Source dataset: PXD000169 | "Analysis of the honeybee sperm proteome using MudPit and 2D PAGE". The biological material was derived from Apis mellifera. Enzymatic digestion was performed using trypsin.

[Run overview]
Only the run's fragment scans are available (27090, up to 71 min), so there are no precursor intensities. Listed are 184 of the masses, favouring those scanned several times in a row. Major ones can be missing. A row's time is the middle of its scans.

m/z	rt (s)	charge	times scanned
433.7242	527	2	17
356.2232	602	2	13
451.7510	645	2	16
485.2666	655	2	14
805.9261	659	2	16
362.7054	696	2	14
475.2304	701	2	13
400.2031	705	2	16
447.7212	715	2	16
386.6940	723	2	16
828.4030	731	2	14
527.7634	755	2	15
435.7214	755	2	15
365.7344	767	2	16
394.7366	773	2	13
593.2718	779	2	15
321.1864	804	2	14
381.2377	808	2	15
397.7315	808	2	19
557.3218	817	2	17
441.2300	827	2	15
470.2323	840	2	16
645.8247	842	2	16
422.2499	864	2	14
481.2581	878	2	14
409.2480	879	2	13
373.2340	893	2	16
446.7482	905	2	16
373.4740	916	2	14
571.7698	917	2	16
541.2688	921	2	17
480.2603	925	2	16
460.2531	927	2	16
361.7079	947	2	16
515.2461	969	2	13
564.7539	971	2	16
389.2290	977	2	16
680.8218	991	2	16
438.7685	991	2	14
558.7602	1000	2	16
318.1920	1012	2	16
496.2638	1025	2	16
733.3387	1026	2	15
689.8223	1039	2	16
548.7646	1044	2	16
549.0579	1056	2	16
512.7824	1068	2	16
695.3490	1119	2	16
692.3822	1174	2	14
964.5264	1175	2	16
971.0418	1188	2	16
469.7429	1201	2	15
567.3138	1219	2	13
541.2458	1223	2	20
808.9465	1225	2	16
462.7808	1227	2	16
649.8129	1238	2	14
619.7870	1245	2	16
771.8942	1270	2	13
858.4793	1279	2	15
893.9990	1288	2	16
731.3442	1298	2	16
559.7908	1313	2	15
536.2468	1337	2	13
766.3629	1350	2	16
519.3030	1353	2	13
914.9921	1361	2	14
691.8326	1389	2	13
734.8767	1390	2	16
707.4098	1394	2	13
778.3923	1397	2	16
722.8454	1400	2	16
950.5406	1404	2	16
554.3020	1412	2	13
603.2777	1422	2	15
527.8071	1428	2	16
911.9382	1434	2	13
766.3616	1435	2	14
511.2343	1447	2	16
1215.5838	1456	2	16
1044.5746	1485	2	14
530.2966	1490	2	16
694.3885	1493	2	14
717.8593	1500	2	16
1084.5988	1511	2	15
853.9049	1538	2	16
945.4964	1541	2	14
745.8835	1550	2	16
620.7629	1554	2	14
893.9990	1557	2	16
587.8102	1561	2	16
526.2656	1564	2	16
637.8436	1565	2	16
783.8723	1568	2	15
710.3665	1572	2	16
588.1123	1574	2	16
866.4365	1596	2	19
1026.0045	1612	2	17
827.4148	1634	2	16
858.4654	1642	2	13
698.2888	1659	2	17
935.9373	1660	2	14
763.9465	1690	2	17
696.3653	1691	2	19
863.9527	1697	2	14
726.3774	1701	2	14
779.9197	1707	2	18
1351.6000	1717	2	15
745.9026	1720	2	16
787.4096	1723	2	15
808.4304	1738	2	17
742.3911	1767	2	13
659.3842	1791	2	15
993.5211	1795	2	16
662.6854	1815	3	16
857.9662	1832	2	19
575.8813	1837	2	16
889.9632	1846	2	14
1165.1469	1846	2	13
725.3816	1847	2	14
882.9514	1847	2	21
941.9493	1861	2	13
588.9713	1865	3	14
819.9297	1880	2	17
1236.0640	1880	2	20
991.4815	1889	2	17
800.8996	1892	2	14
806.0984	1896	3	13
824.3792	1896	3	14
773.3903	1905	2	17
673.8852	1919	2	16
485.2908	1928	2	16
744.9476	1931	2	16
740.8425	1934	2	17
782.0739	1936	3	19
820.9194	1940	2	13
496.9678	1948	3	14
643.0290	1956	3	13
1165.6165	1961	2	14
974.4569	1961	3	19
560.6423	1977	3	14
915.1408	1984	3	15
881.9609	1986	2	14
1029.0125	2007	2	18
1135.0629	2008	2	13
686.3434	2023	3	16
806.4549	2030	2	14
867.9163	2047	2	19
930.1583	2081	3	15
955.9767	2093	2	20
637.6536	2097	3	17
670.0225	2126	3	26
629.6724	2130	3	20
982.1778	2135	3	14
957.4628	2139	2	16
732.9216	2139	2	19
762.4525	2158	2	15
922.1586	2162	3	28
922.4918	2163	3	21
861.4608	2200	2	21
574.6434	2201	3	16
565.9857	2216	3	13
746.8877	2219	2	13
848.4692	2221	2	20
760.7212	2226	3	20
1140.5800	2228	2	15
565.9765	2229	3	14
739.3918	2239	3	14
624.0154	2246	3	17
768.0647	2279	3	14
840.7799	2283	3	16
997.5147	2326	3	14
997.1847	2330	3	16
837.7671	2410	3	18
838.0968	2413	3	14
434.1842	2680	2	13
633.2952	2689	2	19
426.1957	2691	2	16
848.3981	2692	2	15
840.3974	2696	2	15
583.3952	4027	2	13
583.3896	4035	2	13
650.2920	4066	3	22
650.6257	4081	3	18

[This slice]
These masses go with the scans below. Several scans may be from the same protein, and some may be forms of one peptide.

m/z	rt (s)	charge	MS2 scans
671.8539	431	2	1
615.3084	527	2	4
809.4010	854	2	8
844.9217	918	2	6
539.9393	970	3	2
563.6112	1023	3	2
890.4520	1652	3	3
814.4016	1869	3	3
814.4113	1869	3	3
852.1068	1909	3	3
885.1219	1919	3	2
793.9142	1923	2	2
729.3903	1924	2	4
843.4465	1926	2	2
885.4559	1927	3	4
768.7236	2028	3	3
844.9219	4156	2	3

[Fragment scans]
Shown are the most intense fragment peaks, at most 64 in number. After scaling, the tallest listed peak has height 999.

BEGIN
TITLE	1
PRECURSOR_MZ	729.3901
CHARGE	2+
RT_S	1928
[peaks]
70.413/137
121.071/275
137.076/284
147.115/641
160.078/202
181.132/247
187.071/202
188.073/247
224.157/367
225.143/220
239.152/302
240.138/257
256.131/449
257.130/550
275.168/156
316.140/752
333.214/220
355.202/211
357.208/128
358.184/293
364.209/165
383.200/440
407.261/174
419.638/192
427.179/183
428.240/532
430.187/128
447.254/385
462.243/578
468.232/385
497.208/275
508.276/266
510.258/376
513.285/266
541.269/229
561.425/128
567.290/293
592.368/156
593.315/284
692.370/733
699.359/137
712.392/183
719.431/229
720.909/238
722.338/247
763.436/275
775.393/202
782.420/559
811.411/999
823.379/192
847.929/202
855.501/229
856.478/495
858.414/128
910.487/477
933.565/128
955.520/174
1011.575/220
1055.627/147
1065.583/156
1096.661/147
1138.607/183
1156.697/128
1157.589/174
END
Ranked matches:
  GLMTTVHAVTATQK (confidence 0.65)
From: Glyceraldehyde-3-phosphate dehydrogenase (410122, A0A088AHC8), if the peptide is right
Fragment assignments: y1 (147.115) | y2 (275.168) | y8++ (428.240) | y4 (447.254) | y13-NH3++ (692.370) | b7-H2O (722.338) | b8 (811.411) | y8 (855.501) | b9 (910.487) | y11-H2O (1138.607)

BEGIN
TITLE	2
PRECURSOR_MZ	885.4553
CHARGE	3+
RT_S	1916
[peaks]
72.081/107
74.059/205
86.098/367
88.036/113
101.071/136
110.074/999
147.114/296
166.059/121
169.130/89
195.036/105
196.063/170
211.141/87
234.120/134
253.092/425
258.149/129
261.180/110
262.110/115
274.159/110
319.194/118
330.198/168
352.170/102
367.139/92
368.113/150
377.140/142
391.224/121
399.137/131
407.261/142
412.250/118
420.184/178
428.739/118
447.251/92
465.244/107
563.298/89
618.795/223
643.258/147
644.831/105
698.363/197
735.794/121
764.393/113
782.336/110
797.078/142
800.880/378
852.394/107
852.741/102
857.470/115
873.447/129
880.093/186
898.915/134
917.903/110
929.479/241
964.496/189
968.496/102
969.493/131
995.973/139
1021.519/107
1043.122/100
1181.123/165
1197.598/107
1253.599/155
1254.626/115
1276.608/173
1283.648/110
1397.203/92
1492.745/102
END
Ranked matches:
  VIHDNFEIVEGLMTTVHAVTATQ(deam)K (confidence 0.20)
  VIHDN(deam)FEIVEGLMTTVHAVTATQK (confidence 0.15)
Positional isomers that this scan does not fully resolve.
From: Glyceraldehyde-3-phosphate dehydrogenase (410122, A0A088AHC8), if the peptide is right
Fragment assignments (best match): imm V (72.081) | y1++ (74.059) | imm L/I (86.098) | imm H (110.074) | y1 (147.114) | y2-H2O (258.149) | int. HDN (367.139) | int. DNF (377.140) | y8++ (428.739) | b4-H2O (447.251) | b4 (465.244) | b11-NH3++ (618.795) | y12++ (644.831) | b8 (968.496) | b22-H2O++ (1181.123) | b11 (1253.599) | b23++ (1254.626)

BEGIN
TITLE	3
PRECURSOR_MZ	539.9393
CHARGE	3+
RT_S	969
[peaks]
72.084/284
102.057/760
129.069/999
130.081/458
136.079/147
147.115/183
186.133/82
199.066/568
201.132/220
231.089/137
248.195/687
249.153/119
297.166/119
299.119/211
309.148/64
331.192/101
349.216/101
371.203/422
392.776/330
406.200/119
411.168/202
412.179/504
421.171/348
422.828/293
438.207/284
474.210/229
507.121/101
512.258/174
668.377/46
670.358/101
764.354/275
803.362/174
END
Ranked matches:
  GAEYIVESTGVYTTK (confidence 0.85)
From: Glyceraldehyde-3-phosphate dehydrogenase (410122, A0A088AHC8)
Fragment assignments: imm V (72.084) | imm E (102.057) | b2 (129.069) | imm Y (136.079) | y1 (147.115) | y5-H2O++ (297.166) | y3 (349.216) | int. EYI (406.200) | b4 (421.171) | y6 (668.377)

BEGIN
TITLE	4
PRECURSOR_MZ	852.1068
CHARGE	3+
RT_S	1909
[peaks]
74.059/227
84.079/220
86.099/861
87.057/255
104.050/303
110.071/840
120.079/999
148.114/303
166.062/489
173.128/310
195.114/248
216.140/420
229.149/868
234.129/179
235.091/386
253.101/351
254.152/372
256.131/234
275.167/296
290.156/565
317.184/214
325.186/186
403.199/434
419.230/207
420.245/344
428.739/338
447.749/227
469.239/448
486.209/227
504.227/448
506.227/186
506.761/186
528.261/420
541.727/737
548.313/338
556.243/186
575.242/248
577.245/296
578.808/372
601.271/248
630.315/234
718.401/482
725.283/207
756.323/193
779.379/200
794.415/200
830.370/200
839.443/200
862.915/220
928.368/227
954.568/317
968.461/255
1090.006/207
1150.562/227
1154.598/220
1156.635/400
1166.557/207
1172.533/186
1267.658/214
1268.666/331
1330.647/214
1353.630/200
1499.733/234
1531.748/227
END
Ranked matches:
  IHDNFEIVEGLMTTVHAVTATQK (confidence 0.99)
From: Glyceraldehyde-3-phosphate dehydrogenase (410122, A0A088AHC8)
Fragment assignments: y1++ (74.059) | imm K-NH3 (84.079) | imm L/I (86.099) | imm N (87.057) | imm M (104.050) | imm H (110.071) | imm F (120.079) | y2 (275.167) | int. GLMT (403.199) | y8-H2O++ (419.230) | y9-NH3++ (469.239) | y5 (548.313) | y11++ (578.808) | y6-NH3 (630.315) | y7 (718.401) | b6 (756.323) | y9 (954.568) | b8 (968.461) | b20++ (1090.006) | y11 (1156.635) | b11 (1267.658) | b11 isotope (1268.666) | b13 (1499.733)

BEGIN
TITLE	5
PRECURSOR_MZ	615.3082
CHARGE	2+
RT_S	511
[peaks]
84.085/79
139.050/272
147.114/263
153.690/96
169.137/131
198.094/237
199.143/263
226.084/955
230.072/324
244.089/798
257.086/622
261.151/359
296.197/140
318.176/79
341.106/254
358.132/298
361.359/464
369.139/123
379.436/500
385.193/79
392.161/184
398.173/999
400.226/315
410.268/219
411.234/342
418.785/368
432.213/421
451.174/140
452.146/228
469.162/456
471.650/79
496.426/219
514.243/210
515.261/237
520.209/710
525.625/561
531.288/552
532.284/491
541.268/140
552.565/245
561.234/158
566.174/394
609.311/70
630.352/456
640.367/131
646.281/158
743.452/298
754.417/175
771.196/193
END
Ranked matches:
  ENDQLVVNGNK (confidence 0.99)
From: Glyceraldehyde-3-phosphate dehydrogenase (410122, A0A088AHC8)
Fragment assignments: y1 (147.114) | b2-H2O (226.084) | b2 (244.089) | y2 (261.151) | y3 (318.176) | b3-H2O (341.106) | int. NDQ (358.132) | y4 (432.213) | b4-H2O (469.162) | y5-NH3 (514.243) | y5 (531.288) | y6 (630.352) | y7 (743.452)

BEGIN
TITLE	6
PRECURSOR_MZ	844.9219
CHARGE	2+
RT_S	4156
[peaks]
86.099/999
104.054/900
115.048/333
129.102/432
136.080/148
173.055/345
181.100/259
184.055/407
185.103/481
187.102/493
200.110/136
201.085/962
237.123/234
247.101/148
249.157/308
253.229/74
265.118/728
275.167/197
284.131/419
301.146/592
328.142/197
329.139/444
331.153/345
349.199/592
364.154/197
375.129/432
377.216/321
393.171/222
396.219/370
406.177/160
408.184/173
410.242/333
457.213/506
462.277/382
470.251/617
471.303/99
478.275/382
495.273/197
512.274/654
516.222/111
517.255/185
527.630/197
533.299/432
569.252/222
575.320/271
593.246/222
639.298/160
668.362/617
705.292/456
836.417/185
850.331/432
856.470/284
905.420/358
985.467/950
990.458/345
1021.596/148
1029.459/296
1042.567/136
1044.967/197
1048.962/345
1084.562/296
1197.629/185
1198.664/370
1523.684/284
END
Ranked matches:
  AGAEYIVESTGVYTTK (confidence 0.99)
From: Glyceraldehyde-3-phosphate dehydrogenase (410122, A0A088AHC8)
Fragment assignments: imm L/I (86.099) | y1-H2O (129.102) | b3 (200.110) | a4 (301.146) | b4 (329.139) | y3 (349.199) | int. AEY (364.154) | y4 (512.274) | y6 (668.362) | prec-NH3++ (836.417) | y8 (856.470) | y9 (985.467) | y10 (1084.562) | y11 (1197.629)

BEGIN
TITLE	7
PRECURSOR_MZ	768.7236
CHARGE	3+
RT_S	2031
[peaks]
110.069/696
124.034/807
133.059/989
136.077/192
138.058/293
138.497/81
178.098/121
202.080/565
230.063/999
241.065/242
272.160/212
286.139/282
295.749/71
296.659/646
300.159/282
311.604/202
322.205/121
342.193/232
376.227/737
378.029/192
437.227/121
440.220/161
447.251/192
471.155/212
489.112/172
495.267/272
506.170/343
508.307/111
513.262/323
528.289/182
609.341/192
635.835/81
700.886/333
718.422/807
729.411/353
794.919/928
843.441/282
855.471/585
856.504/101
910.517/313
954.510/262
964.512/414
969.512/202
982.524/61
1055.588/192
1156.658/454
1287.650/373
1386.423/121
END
Ranked matches:
  DNFEIVEGLMTTVHAVTATQK (confidence 0.99)
From: Glyceraldehyde-3-phosphate dehydrogenase (410122, A0A088AHC8)
Fragment assignments: imm H (110.069) | a2 (202.080) | int. AVT (272.160) | int. VEG (286.139) | int. EGL (300.159) | y3 (376.227) | y4 (447.251) | b4 (506.170) | y10++ (528.289) | y12-NH3++ (635.835) | y13++ (700.886) | y7 (718.422) | y14++ (729.411) | y16++ (843.441) | y8 (855.471) | y9 (954.510) | y18++ (964.512) | y10 (1055.588) | y11 (1156.658) | y12 (1287.650)

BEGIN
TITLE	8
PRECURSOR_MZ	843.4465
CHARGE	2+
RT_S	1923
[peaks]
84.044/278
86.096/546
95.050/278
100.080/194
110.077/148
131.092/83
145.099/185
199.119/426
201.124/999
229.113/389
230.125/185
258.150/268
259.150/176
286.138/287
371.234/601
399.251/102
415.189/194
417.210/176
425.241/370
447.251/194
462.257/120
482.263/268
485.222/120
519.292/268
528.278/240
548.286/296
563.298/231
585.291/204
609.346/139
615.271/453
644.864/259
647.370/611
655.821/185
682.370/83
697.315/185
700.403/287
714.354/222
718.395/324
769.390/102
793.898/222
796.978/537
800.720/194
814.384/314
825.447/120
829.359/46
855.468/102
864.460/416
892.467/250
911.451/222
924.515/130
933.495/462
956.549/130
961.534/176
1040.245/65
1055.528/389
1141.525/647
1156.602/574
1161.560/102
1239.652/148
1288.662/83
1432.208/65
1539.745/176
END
Against scan 7, the neutral mass is about 618.27 Da lighter. Recurring here: that scan's y4, y8 and y10++.
Ranked matches:
  VEGLMTTVHAVTATQK (confidence 0.99)
From: Glyceraldehyde-3-phosphate dehydrogenase (410122, A0A088AHC8)
Fragment assignments: imm E-H2O (84.044) | imm L/I (86.096) | a2 (201.124) | b2 (229.113) | a3 (258.150) | b3 (286.138) | y4 (447.251) | y10-H2O++ (519.292) | y10++ (528.278) | y5 (548.286) | y6 (647.370) | b13++ (655.821) | y7-H2O (700.403) | b7-H2O (714.354) | y7 (718.395) | y15++ (793.898) | y8 (855.468) | y10 (1055.528) | y11 (1156.602) | b12 (1239.652) | b15 (1539.745)

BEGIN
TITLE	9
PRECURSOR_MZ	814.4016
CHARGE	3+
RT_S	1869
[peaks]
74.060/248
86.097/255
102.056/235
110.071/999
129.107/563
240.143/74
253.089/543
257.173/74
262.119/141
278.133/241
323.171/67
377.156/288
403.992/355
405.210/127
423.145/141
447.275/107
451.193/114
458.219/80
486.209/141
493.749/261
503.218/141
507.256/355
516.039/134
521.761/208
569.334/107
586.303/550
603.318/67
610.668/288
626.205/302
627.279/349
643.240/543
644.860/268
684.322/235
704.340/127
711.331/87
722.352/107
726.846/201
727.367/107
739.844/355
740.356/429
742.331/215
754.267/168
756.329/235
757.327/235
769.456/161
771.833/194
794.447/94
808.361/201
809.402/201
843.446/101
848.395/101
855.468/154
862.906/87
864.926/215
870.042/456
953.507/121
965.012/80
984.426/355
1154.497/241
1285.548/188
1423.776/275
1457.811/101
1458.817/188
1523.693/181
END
Ranked matches:
  HDNFEIVEGLMTTVHAVTATQK (confidence 0.60)
From: Glyceraldehyde-3-phosphate dehydrogenase (410122, A0A088AHC8), if the peptide is right
Fragment assignments: y1++ (74.060) | imm L/I (86.097) | imm E (102.056) | imm H (110.071) | b2 (253.089) | b5-NH3 (626.205) | b5 (643.240) | b6 (756.329) | y16++ (843.446) | y8 (855.468) | b8 (984.426) | b11 (1285.548) | y14 (1457.811)

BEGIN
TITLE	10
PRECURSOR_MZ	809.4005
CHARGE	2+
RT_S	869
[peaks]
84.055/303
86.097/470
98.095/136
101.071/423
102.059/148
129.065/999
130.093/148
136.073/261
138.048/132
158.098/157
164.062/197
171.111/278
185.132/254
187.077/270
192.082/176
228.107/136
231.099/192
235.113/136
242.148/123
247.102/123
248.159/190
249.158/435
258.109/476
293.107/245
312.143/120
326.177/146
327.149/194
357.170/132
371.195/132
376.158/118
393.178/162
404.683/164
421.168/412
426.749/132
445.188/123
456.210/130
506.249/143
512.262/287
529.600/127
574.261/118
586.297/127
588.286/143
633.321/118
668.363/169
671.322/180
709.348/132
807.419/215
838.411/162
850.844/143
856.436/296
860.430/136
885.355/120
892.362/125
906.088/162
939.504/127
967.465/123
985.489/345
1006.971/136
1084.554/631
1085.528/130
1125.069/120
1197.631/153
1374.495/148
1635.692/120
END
The same neutral mass as scan 3, in a different charge state, but 2 min earlier. Recurring here: scan 3's b2, b4 and y6.
Ranked matches:
  GAEYIVESTGVYTTK (confidence 0.99)
From: Glyceraldehyde-3-phosphate dehydrogenase (410122, A0A088AHC8)
Fragment assignments: imm L/I (86.097) | a2 (101.071) | b2 (129.065) | imm Y (136.073) | y2 (248.159) | b3 (258.109) | int. EY (293.107) | a4 (393.178) | b4 (421.168) | y4 (512.262) | b6 (633.321) | y6 (668.363) | y8-H2O (838.411) | y8 (856.436) | y9-H2O (967.465) | y9 (985.489) | y10 (1084.554) | y11 (1197.631)

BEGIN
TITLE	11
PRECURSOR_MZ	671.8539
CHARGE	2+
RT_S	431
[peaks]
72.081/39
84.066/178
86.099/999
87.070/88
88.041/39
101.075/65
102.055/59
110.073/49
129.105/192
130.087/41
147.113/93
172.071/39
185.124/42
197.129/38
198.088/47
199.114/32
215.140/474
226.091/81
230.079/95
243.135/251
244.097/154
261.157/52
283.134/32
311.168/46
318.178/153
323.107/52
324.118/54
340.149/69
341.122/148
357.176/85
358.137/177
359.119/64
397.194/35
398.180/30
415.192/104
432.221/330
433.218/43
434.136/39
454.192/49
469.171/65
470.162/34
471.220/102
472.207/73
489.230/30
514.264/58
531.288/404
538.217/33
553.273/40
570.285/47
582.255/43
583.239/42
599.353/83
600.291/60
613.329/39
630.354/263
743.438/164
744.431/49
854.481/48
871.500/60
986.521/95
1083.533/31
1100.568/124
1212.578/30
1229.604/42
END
Compared with scan 5, the neutral mass is about 113.09 Da heavier. The peaks in common include scan 5's y1, y2, y3, y4, y5, y6 and y7. Shifted by that mass: that scan's b2 to 357.176 (b3 here).
Ranked matches:
  IENDQLVVNGNK (confidence 0.99)
From: Glyceraldehyde-3-phosphate dehydrogenase (410122, A0A088AHC8)
Fragment assignments: imm V (72.081) | imm L/I (86.099) | imm D (88.041) | imm E (102.055) | y1-H2O (129.105) | y1-NH3 (130.087) | y1 (147.113) | int. NG (172.071) | a2 (215.140) | int. ND (230.079) | b2 (243.135) | int. EN (244.097) | y2 (261.157) | y3 (318.178) | b3-NH3 (340.149) | b3 (357.176) | int. NDQ (358.137) | int. END (359.119) | y4-NH3 (415.192) | y4 (432.221) | y4 isotope (433.218) | b4-H2O (454.192) | int. NDQL (471.220) | b4 (472.207) | y5-NH3 (514.264) | y5 (531.288) | b5-H2O (582.255) | b5-NH3 (583.239) | y6-NH3 (613.329) | y6 (630.354) | y7 (743.438) | y7 isotope (744.431) | y8-NH3 (854.481) | y8 (871.500) | y9 (986.521) | y10-NH3 (1083.533) | y10 (1100.568) | y11-NH3 (1212.578) | y11 (1229.604)

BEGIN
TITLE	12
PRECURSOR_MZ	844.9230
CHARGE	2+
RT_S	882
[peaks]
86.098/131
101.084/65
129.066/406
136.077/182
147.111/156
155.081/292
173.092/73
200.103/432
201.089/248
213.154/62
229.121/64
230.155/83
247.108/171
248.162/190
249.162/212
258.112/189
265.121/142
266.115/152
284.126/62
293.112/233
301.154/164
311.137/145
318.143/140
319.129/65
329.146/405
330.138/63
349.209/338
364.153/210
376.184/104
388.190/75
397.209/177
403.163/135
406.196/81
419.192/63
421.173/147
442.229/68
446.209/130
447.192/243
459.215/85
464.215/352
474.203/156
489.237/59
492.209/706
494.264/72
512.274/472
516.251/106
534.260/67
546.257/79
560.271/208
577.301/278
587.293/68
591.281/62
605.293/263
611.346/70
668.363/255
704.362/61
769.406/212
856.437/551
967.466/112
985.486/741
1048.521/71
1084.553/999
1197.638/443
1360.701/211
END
Same precursor as scan 6, but 55 min earlier. The peaks in common include that scan's b4, y4, y6, y9, y10 and y11.
Ranked matches:
  AGAEYIVESTGVYTTK (confidence 0.99)
From: Glyceraldehyde-3-phosphate dehydrogenase (410122, A0A088AHC8)
Fragment assignments: imm L/I (86.098) | b2 (129.066) | imm Y (136.077) | y1 (147.111) | int. AE-CO (173.092) | b3 (200.103) | int. AE (201.089) | int. VE (229.121) | int. YT-H2O (247.108) | y2 (248.162) | int. GAE (258.112) | int. YT (265.121) | int. EY (293.112) | a4 (301.154) | b4-H2O (311.137) | b4 (329.146) | y3 (349.209) | int. AEY (364.153) | int. EYI-H2O (388.190) | int. EYI (406.196) | int. GAEY (421.173) | a5 (464.215) | b5-H2O (474.203) | b5 (492.209) | y4-H2O (494.264) | y4 (512.274) | y10-NH3++ (534.260) | a6 (577.301) | b6 (605.293) | y5 (611.346) | y6 (668.363) | b7 (704.362) | y7 (769.406) | y8 (856.437) | y9-H2O (967.466) | y9 (985.486) | y10 (1084.553) | y11 (1197.638) | y12 (1360.701)

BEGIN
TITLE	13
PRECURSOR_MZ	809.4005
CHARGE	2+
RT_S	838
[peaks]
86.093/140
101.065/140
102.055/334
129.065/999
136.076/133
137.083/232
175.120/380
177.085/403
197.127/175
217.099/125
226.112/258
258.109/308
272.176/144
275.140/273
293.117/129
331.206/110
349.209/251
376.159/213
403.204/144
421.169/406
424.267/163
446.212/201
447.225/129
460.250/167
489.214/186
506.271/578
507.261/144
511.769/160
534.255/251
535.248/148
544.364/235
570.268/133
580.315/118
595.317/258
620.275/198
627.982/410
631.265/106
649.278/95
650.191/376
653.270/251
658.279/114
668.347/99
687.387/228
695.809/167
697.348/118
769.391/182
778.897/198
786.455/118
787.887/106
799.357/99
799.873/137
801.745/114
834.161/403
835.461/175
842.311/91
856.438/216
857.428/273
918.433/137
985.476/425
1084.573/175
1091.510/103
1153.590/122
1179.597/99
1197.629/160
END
Same precursor as scan 10. Shared peaks include scan 10's b2, b3, b4, y6, y8, y9, y10 and y11.
Ranked matches:
  GAEYIVESTGVYTTK (confidence 0.99)
From: Glyceraldehyde-3-phosphate dehydrogenase (410122, A0A088AHC8)
Fragment assignments: imm L/I (86.093) | imm E (102.055) | b2 (129.065) | imm Y (136.076) | b3 (258.109) | y3-H2O (331.206) | y3 (349.209) | b4 (421.169) | b5 (534.255) | y6 (668.347) | y7 (769.391) | y8 (856.438) | y9 (985.476) | y10 (1084.573) | y11-H2O (1179.597) | y11 (1197.629)

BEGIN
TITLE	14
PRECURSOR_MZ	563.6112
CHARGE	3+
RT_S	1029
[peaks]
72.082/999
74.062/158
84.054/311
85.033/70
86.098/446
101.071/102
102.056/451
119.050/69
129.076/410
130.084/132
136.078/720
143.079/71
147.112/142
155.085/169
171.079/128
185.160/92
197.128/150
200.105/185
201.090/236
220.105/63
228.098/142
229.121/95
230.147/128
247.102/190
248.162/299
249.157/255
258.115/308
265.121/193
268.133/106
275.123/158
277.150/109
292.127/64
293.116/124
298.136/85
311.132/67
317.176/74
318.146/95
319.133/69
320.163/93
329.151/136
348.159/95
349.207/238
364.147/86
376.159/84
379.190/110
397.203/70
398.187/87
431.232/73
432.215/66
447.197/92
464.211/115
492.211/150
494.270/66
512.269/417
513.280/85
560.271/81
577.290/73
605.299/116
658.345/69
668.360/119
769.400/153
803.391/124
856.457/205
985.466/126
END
Same neutral mass as scan 6, at another charge, but 52 min earlier. The peaks in common include that scan's b3, y3, y4, y6, y8 and y9.
Ranked matches:
  AGAEYIVESTGVYTTK (confidence 0.90)
From: Glyceraldehyde-3-phosphate dehydrogenase (410122, A0A088AHC8)
Fragment assignments: imm V (72.082) | y1++ (74.062) | imm L/I (86.098) | a2 (101.071) | imm E (102.056) | y1-NH3 (130.084) | imm Y (136.078) | y1 (147.112) | b3 (200.105) | int. AE (201.090) | int. VE (229.121) | y2-H2O (230.147) | y2 (248.162) | int. YI-CO (249.157) | int. YT (265.121) | int. YI (277.150) | int. EY (293.116) | b4-H2O (311.132) | int. GVY (320.163) | b4 (329.151) | y3 (349.207) | int. AEY (364.147) | a5 (464.211) | b5 (492.211) | y4-H2O (494.270) | y4 (512.269) | y4 isotope (513.280) | b6 (605.299) | y6 (668.360) | y7 (769.400) | y8 (856.457) | y9 (985.466)

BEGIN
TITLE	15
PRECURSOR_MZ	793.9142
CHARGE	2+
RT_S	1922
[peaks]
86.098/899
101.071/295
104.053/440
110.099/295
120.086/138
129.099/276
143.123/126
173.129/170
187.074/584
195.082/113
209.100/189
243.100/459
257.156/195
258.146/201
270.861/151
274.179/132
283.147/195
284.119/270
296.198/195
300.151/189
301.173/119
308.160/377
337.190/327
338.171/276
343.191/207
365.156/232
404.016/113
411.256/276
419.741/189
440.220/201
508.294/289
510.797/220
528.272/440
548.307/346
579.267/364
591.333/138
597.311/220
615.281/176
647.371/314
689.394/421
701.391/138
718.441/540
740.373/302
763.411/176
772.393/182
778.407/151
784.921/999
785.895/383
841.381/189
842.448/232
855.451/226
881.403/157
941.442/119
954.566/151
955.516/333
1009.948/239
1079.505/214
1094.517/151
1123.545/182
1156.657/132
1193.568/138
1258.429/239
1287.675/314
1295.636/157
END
Compared with scan 8, the neutral mass is about 99.06 Da lighter. Recurring here: that scan's y6 and y8. Moved by the same mass: that scan's b3 to 187.074 (b2 here).
Ranked matches:
  EGLMTTVHAVTATQK (confidence 0.99)
From: Glyceraldehyde-3-phosphate dehydrogenase (410122, A0A088AHC8)
Fragment assignments: imm L/I (86.098) | imm Q (101.071) | imm M (104.053) | b2 (187.074) | y2-NH3 (258.146) | b3 (300.151) | y8-NH3++ (419.741) | y5 (548.307) | b12-H2O++ (597.311) | b6-H2O (615.281) | y6 (647.371) | y7-NH3 (701.391) | prec-H2O++ (784.921) | y8 (855.451) | y9 (954.566) | y11 (1156.657) | b12-H2O (1193.568) | y12 (1287.675)

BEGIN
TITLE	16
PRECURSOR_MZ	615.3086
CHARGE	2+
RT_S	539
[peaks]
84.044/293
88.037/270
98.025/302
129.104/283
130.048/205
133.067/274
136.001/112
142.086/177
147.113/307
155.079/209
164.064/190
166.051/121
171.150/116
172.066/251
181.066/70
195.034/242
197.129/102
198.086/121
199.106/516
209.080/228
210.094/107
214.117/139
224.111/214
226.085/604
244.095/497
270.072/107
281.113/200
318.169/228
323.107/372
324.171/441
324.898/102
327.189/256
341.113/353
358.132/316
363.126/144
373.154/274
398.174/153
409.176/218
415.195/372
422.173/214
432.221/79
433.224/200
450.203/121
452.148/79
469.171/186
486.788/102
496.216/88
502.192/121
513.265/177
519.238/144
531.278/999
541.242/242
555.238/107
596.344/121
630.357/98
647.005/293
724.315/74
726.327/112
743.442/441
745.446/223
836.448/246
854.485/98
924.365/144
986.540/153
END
Same precursor as scan 5 and at about the same time. Recurring here: that scan's b2, y1, y3, y4, y5, y6 and y7.
Ranked matches:
  ENDQLVVNGNK (confidence 0.99)
From: Glyceraldehyde-3-phosphate dehydrogenase (410122, A0A088AHC8)
Fragment assignments: imm E-H2O (84.044) | imm D (88.037) | y1-H2O (129.104) | y1 (147.113) | b2-H2O (226.085) | b2 (244.095) | y3 (318.169) | b3-H2O (341.113) | int. NDQ (358.132) | y4-NH3 (415.195) | y4 (432.221) | b4-H2O (469.171) | y5 (531.278) | y6 (630.357) | y7 (743.442) | y8-NH3 (854.485) | y9 (986.540)

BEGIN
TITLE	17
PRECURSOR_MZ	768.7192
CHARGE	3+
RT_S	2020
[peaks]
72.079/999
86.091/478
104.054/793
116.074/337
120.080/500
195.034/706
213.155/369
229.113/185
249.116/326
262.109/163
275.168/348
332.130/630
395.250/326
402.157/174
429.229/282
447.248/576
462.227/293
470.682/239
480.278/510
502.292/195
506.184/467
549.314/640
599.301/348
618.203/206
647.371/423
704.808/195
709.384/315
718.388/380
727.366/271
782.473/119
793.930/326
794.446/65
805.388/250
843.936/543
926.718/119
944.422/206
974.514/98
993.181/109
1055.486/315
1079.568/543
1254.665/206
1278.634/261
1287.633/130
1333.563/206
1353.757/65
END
Compared with scan 8, the neutral mass is about 618.26 Da heavier. The peaks in common include that scan's y4, y6 and y7.
Ranked matches:
  DNFEIVEGLMTTVHAVTATQK (confidence 0.85)
From: Glyceraldehyde-3-phosphate dehydrogenase (410122, A0A088AHC8)
Fragment assignments: imm V (72.079) | imm M (104.054) | imm F (120.080) | y2 (275.168) | y4-H2O (429.229) | y4 (447.248) | b4 (506.184) | y6 (647.371) | y7 (718.388) | y15++ (793.930) | b20++ (1079.568) | y12 (1287.633) | b12-NH3 (1333.563)

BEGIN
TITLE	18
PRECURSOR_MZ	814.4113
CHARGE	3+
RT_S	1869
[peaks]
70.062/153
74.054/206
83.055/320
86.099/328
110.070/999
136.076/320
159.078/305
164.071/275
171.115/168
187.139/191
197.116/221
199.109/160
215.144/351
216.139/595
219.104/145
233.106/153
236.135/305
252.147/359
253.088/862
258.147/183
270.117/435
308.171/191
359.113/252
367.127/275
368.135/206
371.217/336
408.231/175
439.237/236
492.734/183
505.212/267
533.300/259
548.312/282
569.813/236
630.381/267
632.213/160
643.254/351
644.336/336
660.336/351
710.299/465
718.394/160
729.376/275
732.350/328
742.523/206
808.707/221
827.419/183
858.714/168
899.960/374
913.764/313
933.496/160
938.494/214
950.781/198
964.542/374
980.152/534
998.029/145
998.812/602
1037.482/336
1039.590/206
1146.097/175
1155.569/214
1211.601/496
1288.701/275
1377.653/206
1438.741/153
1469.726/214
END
Ranked matches:
  HDNFEIVEGLMTTVHAVTATQK (confidence 0.55)
From: Glyceraldehyde-3-phosphate dehydrogenase (410122, A0A088AHC8), if the peptide is right
Fragment assignments: imm L/I (86.099) | imm H (110.070) | b2 (253.088) | y2-NH3 (258.147) | int. VHA (308.171) | b3 (367.127) | b8++ (492.734) | y5 (548.312) | y11-H2O++ (569.813) | b5 (643.254) | y12++ (644.336) | y7 (718.394) | y14++ (729.376) | prec-NH3+++ (808.707) | y17++ (899.960) | b17-H2O++ (938.494) | y18++ (964.542) | b13-H2O (1469.726)

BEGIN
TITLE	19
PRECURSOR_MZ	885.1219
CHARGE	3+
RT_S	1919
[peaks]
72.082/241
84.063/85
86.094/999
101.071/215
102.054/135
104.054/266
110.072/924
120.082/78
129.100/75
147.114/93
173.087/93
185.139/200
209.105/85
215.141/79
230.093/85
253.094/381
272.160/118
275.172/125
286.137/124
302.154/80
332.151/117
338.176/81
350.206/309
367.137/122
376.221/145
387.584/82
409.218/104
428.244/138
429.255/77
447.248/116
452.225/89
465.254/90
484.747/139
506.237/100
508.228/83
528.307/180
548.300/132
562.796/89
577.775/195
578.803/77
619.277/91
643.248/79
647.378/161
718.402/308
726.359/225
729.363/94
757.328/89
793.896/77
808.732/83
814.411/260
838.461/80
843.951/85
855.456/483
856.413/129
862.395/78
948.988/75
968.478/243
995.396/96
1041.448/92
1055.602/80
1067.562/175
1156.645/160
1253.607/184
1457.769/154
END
Compared with scan 4, this peptide measures about 99.05 Da heavier. Shared peaks include that scan's y2, y5, y7, y11 and y11++.
Ranked matches:
  VIHDNFEIVEGLMTTVHAVTATQK (confidence 0.99)
From: Glyceraldehyde-3-phosphate dehydrogenase (410122, A0A088AHC8)
Fragment assignments: imm V (72.082) | imm L/I (86.094) | imm Q (101.071) | imm E (102.054) | imm M (104.054) | imm H (110.072) | imm F (120.082) | y1-H2O (129.100) | y1 (147.114) | int. HA (209.105) | int. HD (253.094) | int. AVT (272.160) | y2 (275.172) | int. VEG (286.137) | int. GLM (302.154) | b3 (350.206) | int. HDN (367.137) | y3 (376.221) | int. TVHA (409.218) | y8++ (428.244) | y4-H2O (429.255) | y4 (447.248) | b4 (465.254) | b8++ (484.747) | y10++ (528.307) | y5 (548.300) | y11++ (578.803) | y6 (647.378) | y7 (718.402) | b6 (726.359) | y15++ (793.896) | y22+++ (814.411) | y8-NH3 (838.461) | y8 (855.456) | b8 (968.478) | y10 (1055.602) | b9 (1067.562) | y11 (1156.645) | b11 (1253.607) | y14 (1457.769)

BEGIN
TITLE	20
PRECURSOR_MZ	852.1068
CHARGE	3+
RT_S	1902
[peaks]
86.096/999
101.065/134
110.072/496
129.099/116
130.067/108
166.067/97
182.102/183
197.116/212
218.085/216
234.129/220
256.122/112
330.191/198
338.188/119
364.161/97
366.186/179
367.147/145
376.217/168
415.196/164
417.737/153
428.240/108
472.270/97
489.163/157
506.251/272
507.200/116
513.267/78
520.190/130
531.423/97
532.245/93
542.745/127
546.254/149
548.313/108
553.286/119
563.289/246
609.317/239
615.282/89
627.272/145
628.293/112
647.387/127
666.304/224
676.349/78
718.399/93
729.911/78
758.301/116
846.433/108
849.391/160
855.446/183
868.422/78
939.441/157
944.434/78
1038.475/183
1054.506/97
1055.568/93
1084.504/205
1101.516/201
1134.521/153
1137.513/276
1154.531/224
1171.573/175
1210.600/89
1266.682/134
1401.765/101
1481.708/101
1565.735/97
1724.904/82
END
Relative to scan 19, the neutral mass is about 99.05 Da lighter. Recurring here: that scan's y3, y5, y6, y7, y8 and y8++.
Ranked matches:
  IHDNFEIVEGLMTTVHAVTATQK (confidence 0.90)
From: Glyceraldehyde-3-phosphate dehydrogenase (410122, A0A088AHC8)
Fragment assignments: imm L/I (86.096) | imm H (110.072) | y1-H2O (129.099) | a3 (338.188) | b3 (366.186) | y3 (376.217) | y8++ (428.240) | y5 (548.313) | b5 (627.272) | y6 (647.387) | y7 (718.399) | prec-NH3+++ (846.433) | y8 (855.446) | b19++ (1054.506) | y10 (1055.568) | b10-NH3 (1137.513) | b10 (1154.531) | b13-H2O (1481.708)

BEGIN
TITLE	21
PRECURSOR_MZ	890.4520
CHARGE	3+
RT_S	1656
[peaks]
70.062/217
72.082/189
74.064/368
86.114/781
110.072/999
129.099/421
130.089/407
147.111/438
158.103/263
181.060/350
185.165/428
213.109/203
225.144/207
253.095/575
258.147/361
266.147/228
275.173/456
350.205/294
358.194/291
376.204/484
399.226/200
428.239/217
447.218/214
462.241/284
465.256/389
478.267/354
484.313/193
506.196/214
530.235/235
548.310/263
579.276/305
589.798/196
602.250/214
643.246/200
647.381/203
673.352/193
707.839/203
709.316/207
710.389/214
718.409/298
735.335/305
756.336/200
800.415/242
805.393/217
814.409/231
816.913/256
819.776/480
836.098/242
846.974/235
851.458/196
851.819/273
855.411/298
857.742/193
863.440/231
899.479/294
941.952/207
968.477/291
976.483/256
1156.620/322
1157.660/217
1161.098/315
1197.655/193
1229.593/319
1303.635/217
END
Against scan 19, this peptide measures about 15.99 Da heavier. Recurring here: scan 19's b8, y1, y2, y5, y6, y7, y8++ and y11.
Ranked matches:
  VIHDNFEIVEGLM(ox)TTVHAVTATQK (confidence 0.99)
From: Glyceraldehyde-3-phosphate dehydrogenase (410122, A0A088AHC8)
Fragment assignments: imm V (72.082) | imm H (110.072) | y1-NH3 (130.089) | y1 (147.111) | a2 (185.165) | int. HD (253.095) | y2-NH3 (258.147) | y5-NH3++ (266.147) | y2 (275.173) | b3 (350.205) | y3-H2O (358.194) | y3 (376.204) | int. IVEG (399.226) | y8++ (428.239) | b4-H2O (447.218) | b4 (465.256) | int. DNFE (506.196) | y5 (548.310) | b5 (579.276) | b10-H2O++ (589.798) | y6 (647.381) | b6-NH3 (709.316) | y7 (718.409) | y16++ (851.458) | b7 (855.411) | y17-NH3++ (899.479) | b8 (968.477) | b17++ (976.483) | y11 (1156.620) | y12 (1303.635)

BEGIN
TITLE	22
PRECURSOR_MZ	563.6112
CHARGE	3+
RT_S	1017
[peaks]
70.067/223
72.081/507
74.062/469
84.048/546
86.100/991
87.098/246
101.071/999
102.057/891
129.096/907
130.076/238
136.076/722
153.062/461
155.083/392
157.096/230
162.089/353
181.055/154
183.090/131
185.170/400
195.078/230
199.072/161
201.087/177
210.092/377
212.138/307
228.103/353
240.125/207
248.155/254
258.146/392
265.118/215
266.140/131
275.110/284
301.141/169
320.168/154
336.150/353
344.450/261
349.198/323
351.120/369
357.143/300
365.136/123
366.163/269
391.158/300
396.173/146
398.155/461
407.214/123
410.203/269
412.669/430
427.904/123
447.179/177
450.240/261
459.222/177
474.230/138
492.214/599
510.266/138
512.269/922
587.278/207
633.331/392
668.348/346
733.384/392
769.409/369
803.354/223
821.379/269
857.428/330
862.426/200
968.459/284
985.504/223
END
The same precursor as scan 14 and at about the same time. Recurring here: that scan's b5, y1++, y2, y3, y4, y6 and y7.
Ranked matches:
  AGAEYIVESTGVYTTK (confidence 0.90)
From: Glyceraldehyde-3-phosphate dehydrogenase (410122, A0A088AHC8)
Fragment assignments: imm V (72.081) | y1++ (74.062) | a2 (101.071) | imm E (102.057) | imm Y (136.076) | y2 (248.155) | int. TGV (258.146) | y3 (349.198) | int. YTT (366.163) | b5 (492.214) | y4 (512.269) | b6-H2O (587.278) | y6 (668.348) | y7 (769.409) | y9-NH3 (968.459) | y9 (985.504)

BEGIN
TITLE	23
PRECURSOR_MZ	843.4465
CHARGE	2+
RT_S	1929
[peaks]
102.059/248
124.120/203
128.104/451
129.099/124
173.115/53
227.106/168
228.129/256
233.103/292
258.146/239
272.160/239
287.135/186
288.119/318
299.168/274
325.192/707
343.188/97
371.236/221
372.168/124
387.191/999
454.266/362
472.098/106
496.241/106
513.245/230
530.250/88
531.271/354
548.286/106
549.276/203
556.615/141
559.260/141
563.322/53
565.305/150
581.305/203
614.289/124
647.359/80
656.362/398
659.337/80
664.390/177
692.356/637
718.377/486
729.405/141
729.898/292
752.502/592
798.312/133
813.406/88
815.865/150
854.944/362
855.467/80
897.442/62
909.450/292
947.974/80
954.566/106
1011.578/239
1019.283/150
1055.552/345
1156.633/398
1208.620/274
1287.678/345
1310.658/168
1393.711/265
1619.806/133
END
Same precursor as scan 8 and at about the same time. Shared peaks include scan 8's y5, y6, y8 and y10.
Ranked matches:
  VEGLMTTVHAVTATQK (confidence 0.99)
From: Glyceraldehyde-3-phosphate dehydrogenase (410122, A0A088AHC8)
Fragment assignments: y1-H2O (129.099) | a3 (258.146) | int. AVT (272.160) | b5 (530.250) | y5-NH3 (531.271) | y5 (548.286) | y6 (647.359) | y13-NH3++ (692.356) | y7 (718.377) | y14++ (729.405) | b8-H2O (813.406) | y8 (855.467) | y9 (954.566) | y10 (1055.552) | y11 (1156.633) | y12 (1287.678) | b13 (1310.658) | b14-H2O (1393.711)

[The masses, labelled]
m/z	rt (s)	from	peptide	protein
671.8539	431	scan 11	IENDQLVVNGNK	Glyceraldehyde-3-phosphate dehydrogenase (A0A088AHC8)
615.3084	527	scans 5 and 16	ENDQLVVNGNK	Glyceraldehyde-3-phosphate dehydrogenase (A0A088AHC8)
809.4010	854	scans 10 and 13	GAEYIVESTGVYTTK	Glyceraldehyde-3-phosphate dehydrogenase (A0A088AHC8)
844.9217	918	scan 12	AGAEYIVESTGVYTTK	Glyceraldehyde-3-phosphate dehydrogenase (A0A088AHC8)
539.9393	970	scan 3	GAEYIVESTGVYTTK	Glyceraldehyde-3-phosphate dehydrogenase (A0A088AHC8)
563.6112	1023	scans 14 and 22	AGAEYIVESTGVYTTK	Glyceraldehyde-3-phosphate dehydrogenase (A0A088AHC8)
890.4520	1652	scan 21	VIHDNFEIVEGLM(ox)TTVHAVTATQK	Glyceraldehyde-3-phosphate dehydrogenase (A0A088AHC8)
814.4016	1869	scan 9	HDNFEIVEGLMTTVHAVTATQK (uncertain)	Glyceraldehyde-3-phosphate dehydrogenase (A0A088AHC8), if the peptide is right
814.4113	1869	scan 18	HDNFEIVEGLMTTVHAVTATQK (uncertain)	Glyceraldehyde-3-phosphate dehydrogenase (A0A088AHC8), if the peptide is right
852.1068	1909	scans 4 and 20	IHDNFEIVEGLMTTVHAVTATQK	Glyceraldehyde-3-phosphate dehydrogenase (A0A088AHC8)
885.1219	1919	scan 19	VIHDNFEIVEGLMTTVHAVTATQK	Glyceraldehyde-3-phosphate dehydrogenase (A0A088AHC8)
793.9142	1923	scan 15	EGLMTTVHAVTATQK	Glyceraldehyde-3-phosphate dehydrogenase (A0A088AHC8)
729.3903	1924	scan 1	GLMTTVHAVTATQK (uncertain)	Glyceraldehyde-3-phosphate dehydrogenase (A0A088AHC8), if the peptide is right
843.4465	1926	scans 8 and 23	VEGLMTTVHAVTATQK	Glyceraldehyde-3-phosphate dehydrogenase (A0A088AHC8)
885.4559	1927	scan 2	VIHDNFEIVEGLMTTVHAVTATQ(deam)K (only a guess)	Glyceraldehyde-3-phosphate dehydrogenase (A0A088AHC8), if the peptide is right
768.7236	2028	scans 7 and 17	DNFEIVEGLMTTVHAVTATQK	Glyceraldehyde-3-phosphate dehydrogenase (A0A088AHC8)
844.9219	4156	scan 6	AGAEYIVESTGVYTTK	Glyceraldehyde-3-phosphate dehydrogenase (A0A088AHC8)

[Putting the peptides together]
- Scans 3, 4, 5, 6, 7, 8, 10, 11, 12, 13, 14, 15, 16, 17, 19, 20, 21, 22 and 23: 9 peptides of Glyceraldehyde-3-phosphate dehydrogenase (410122, A0A088AHC8). These scans cover residues 59-70, 87-102 and 160-183 of its 333 residues. Scans 1, 2, 9 and 18 may belong here too.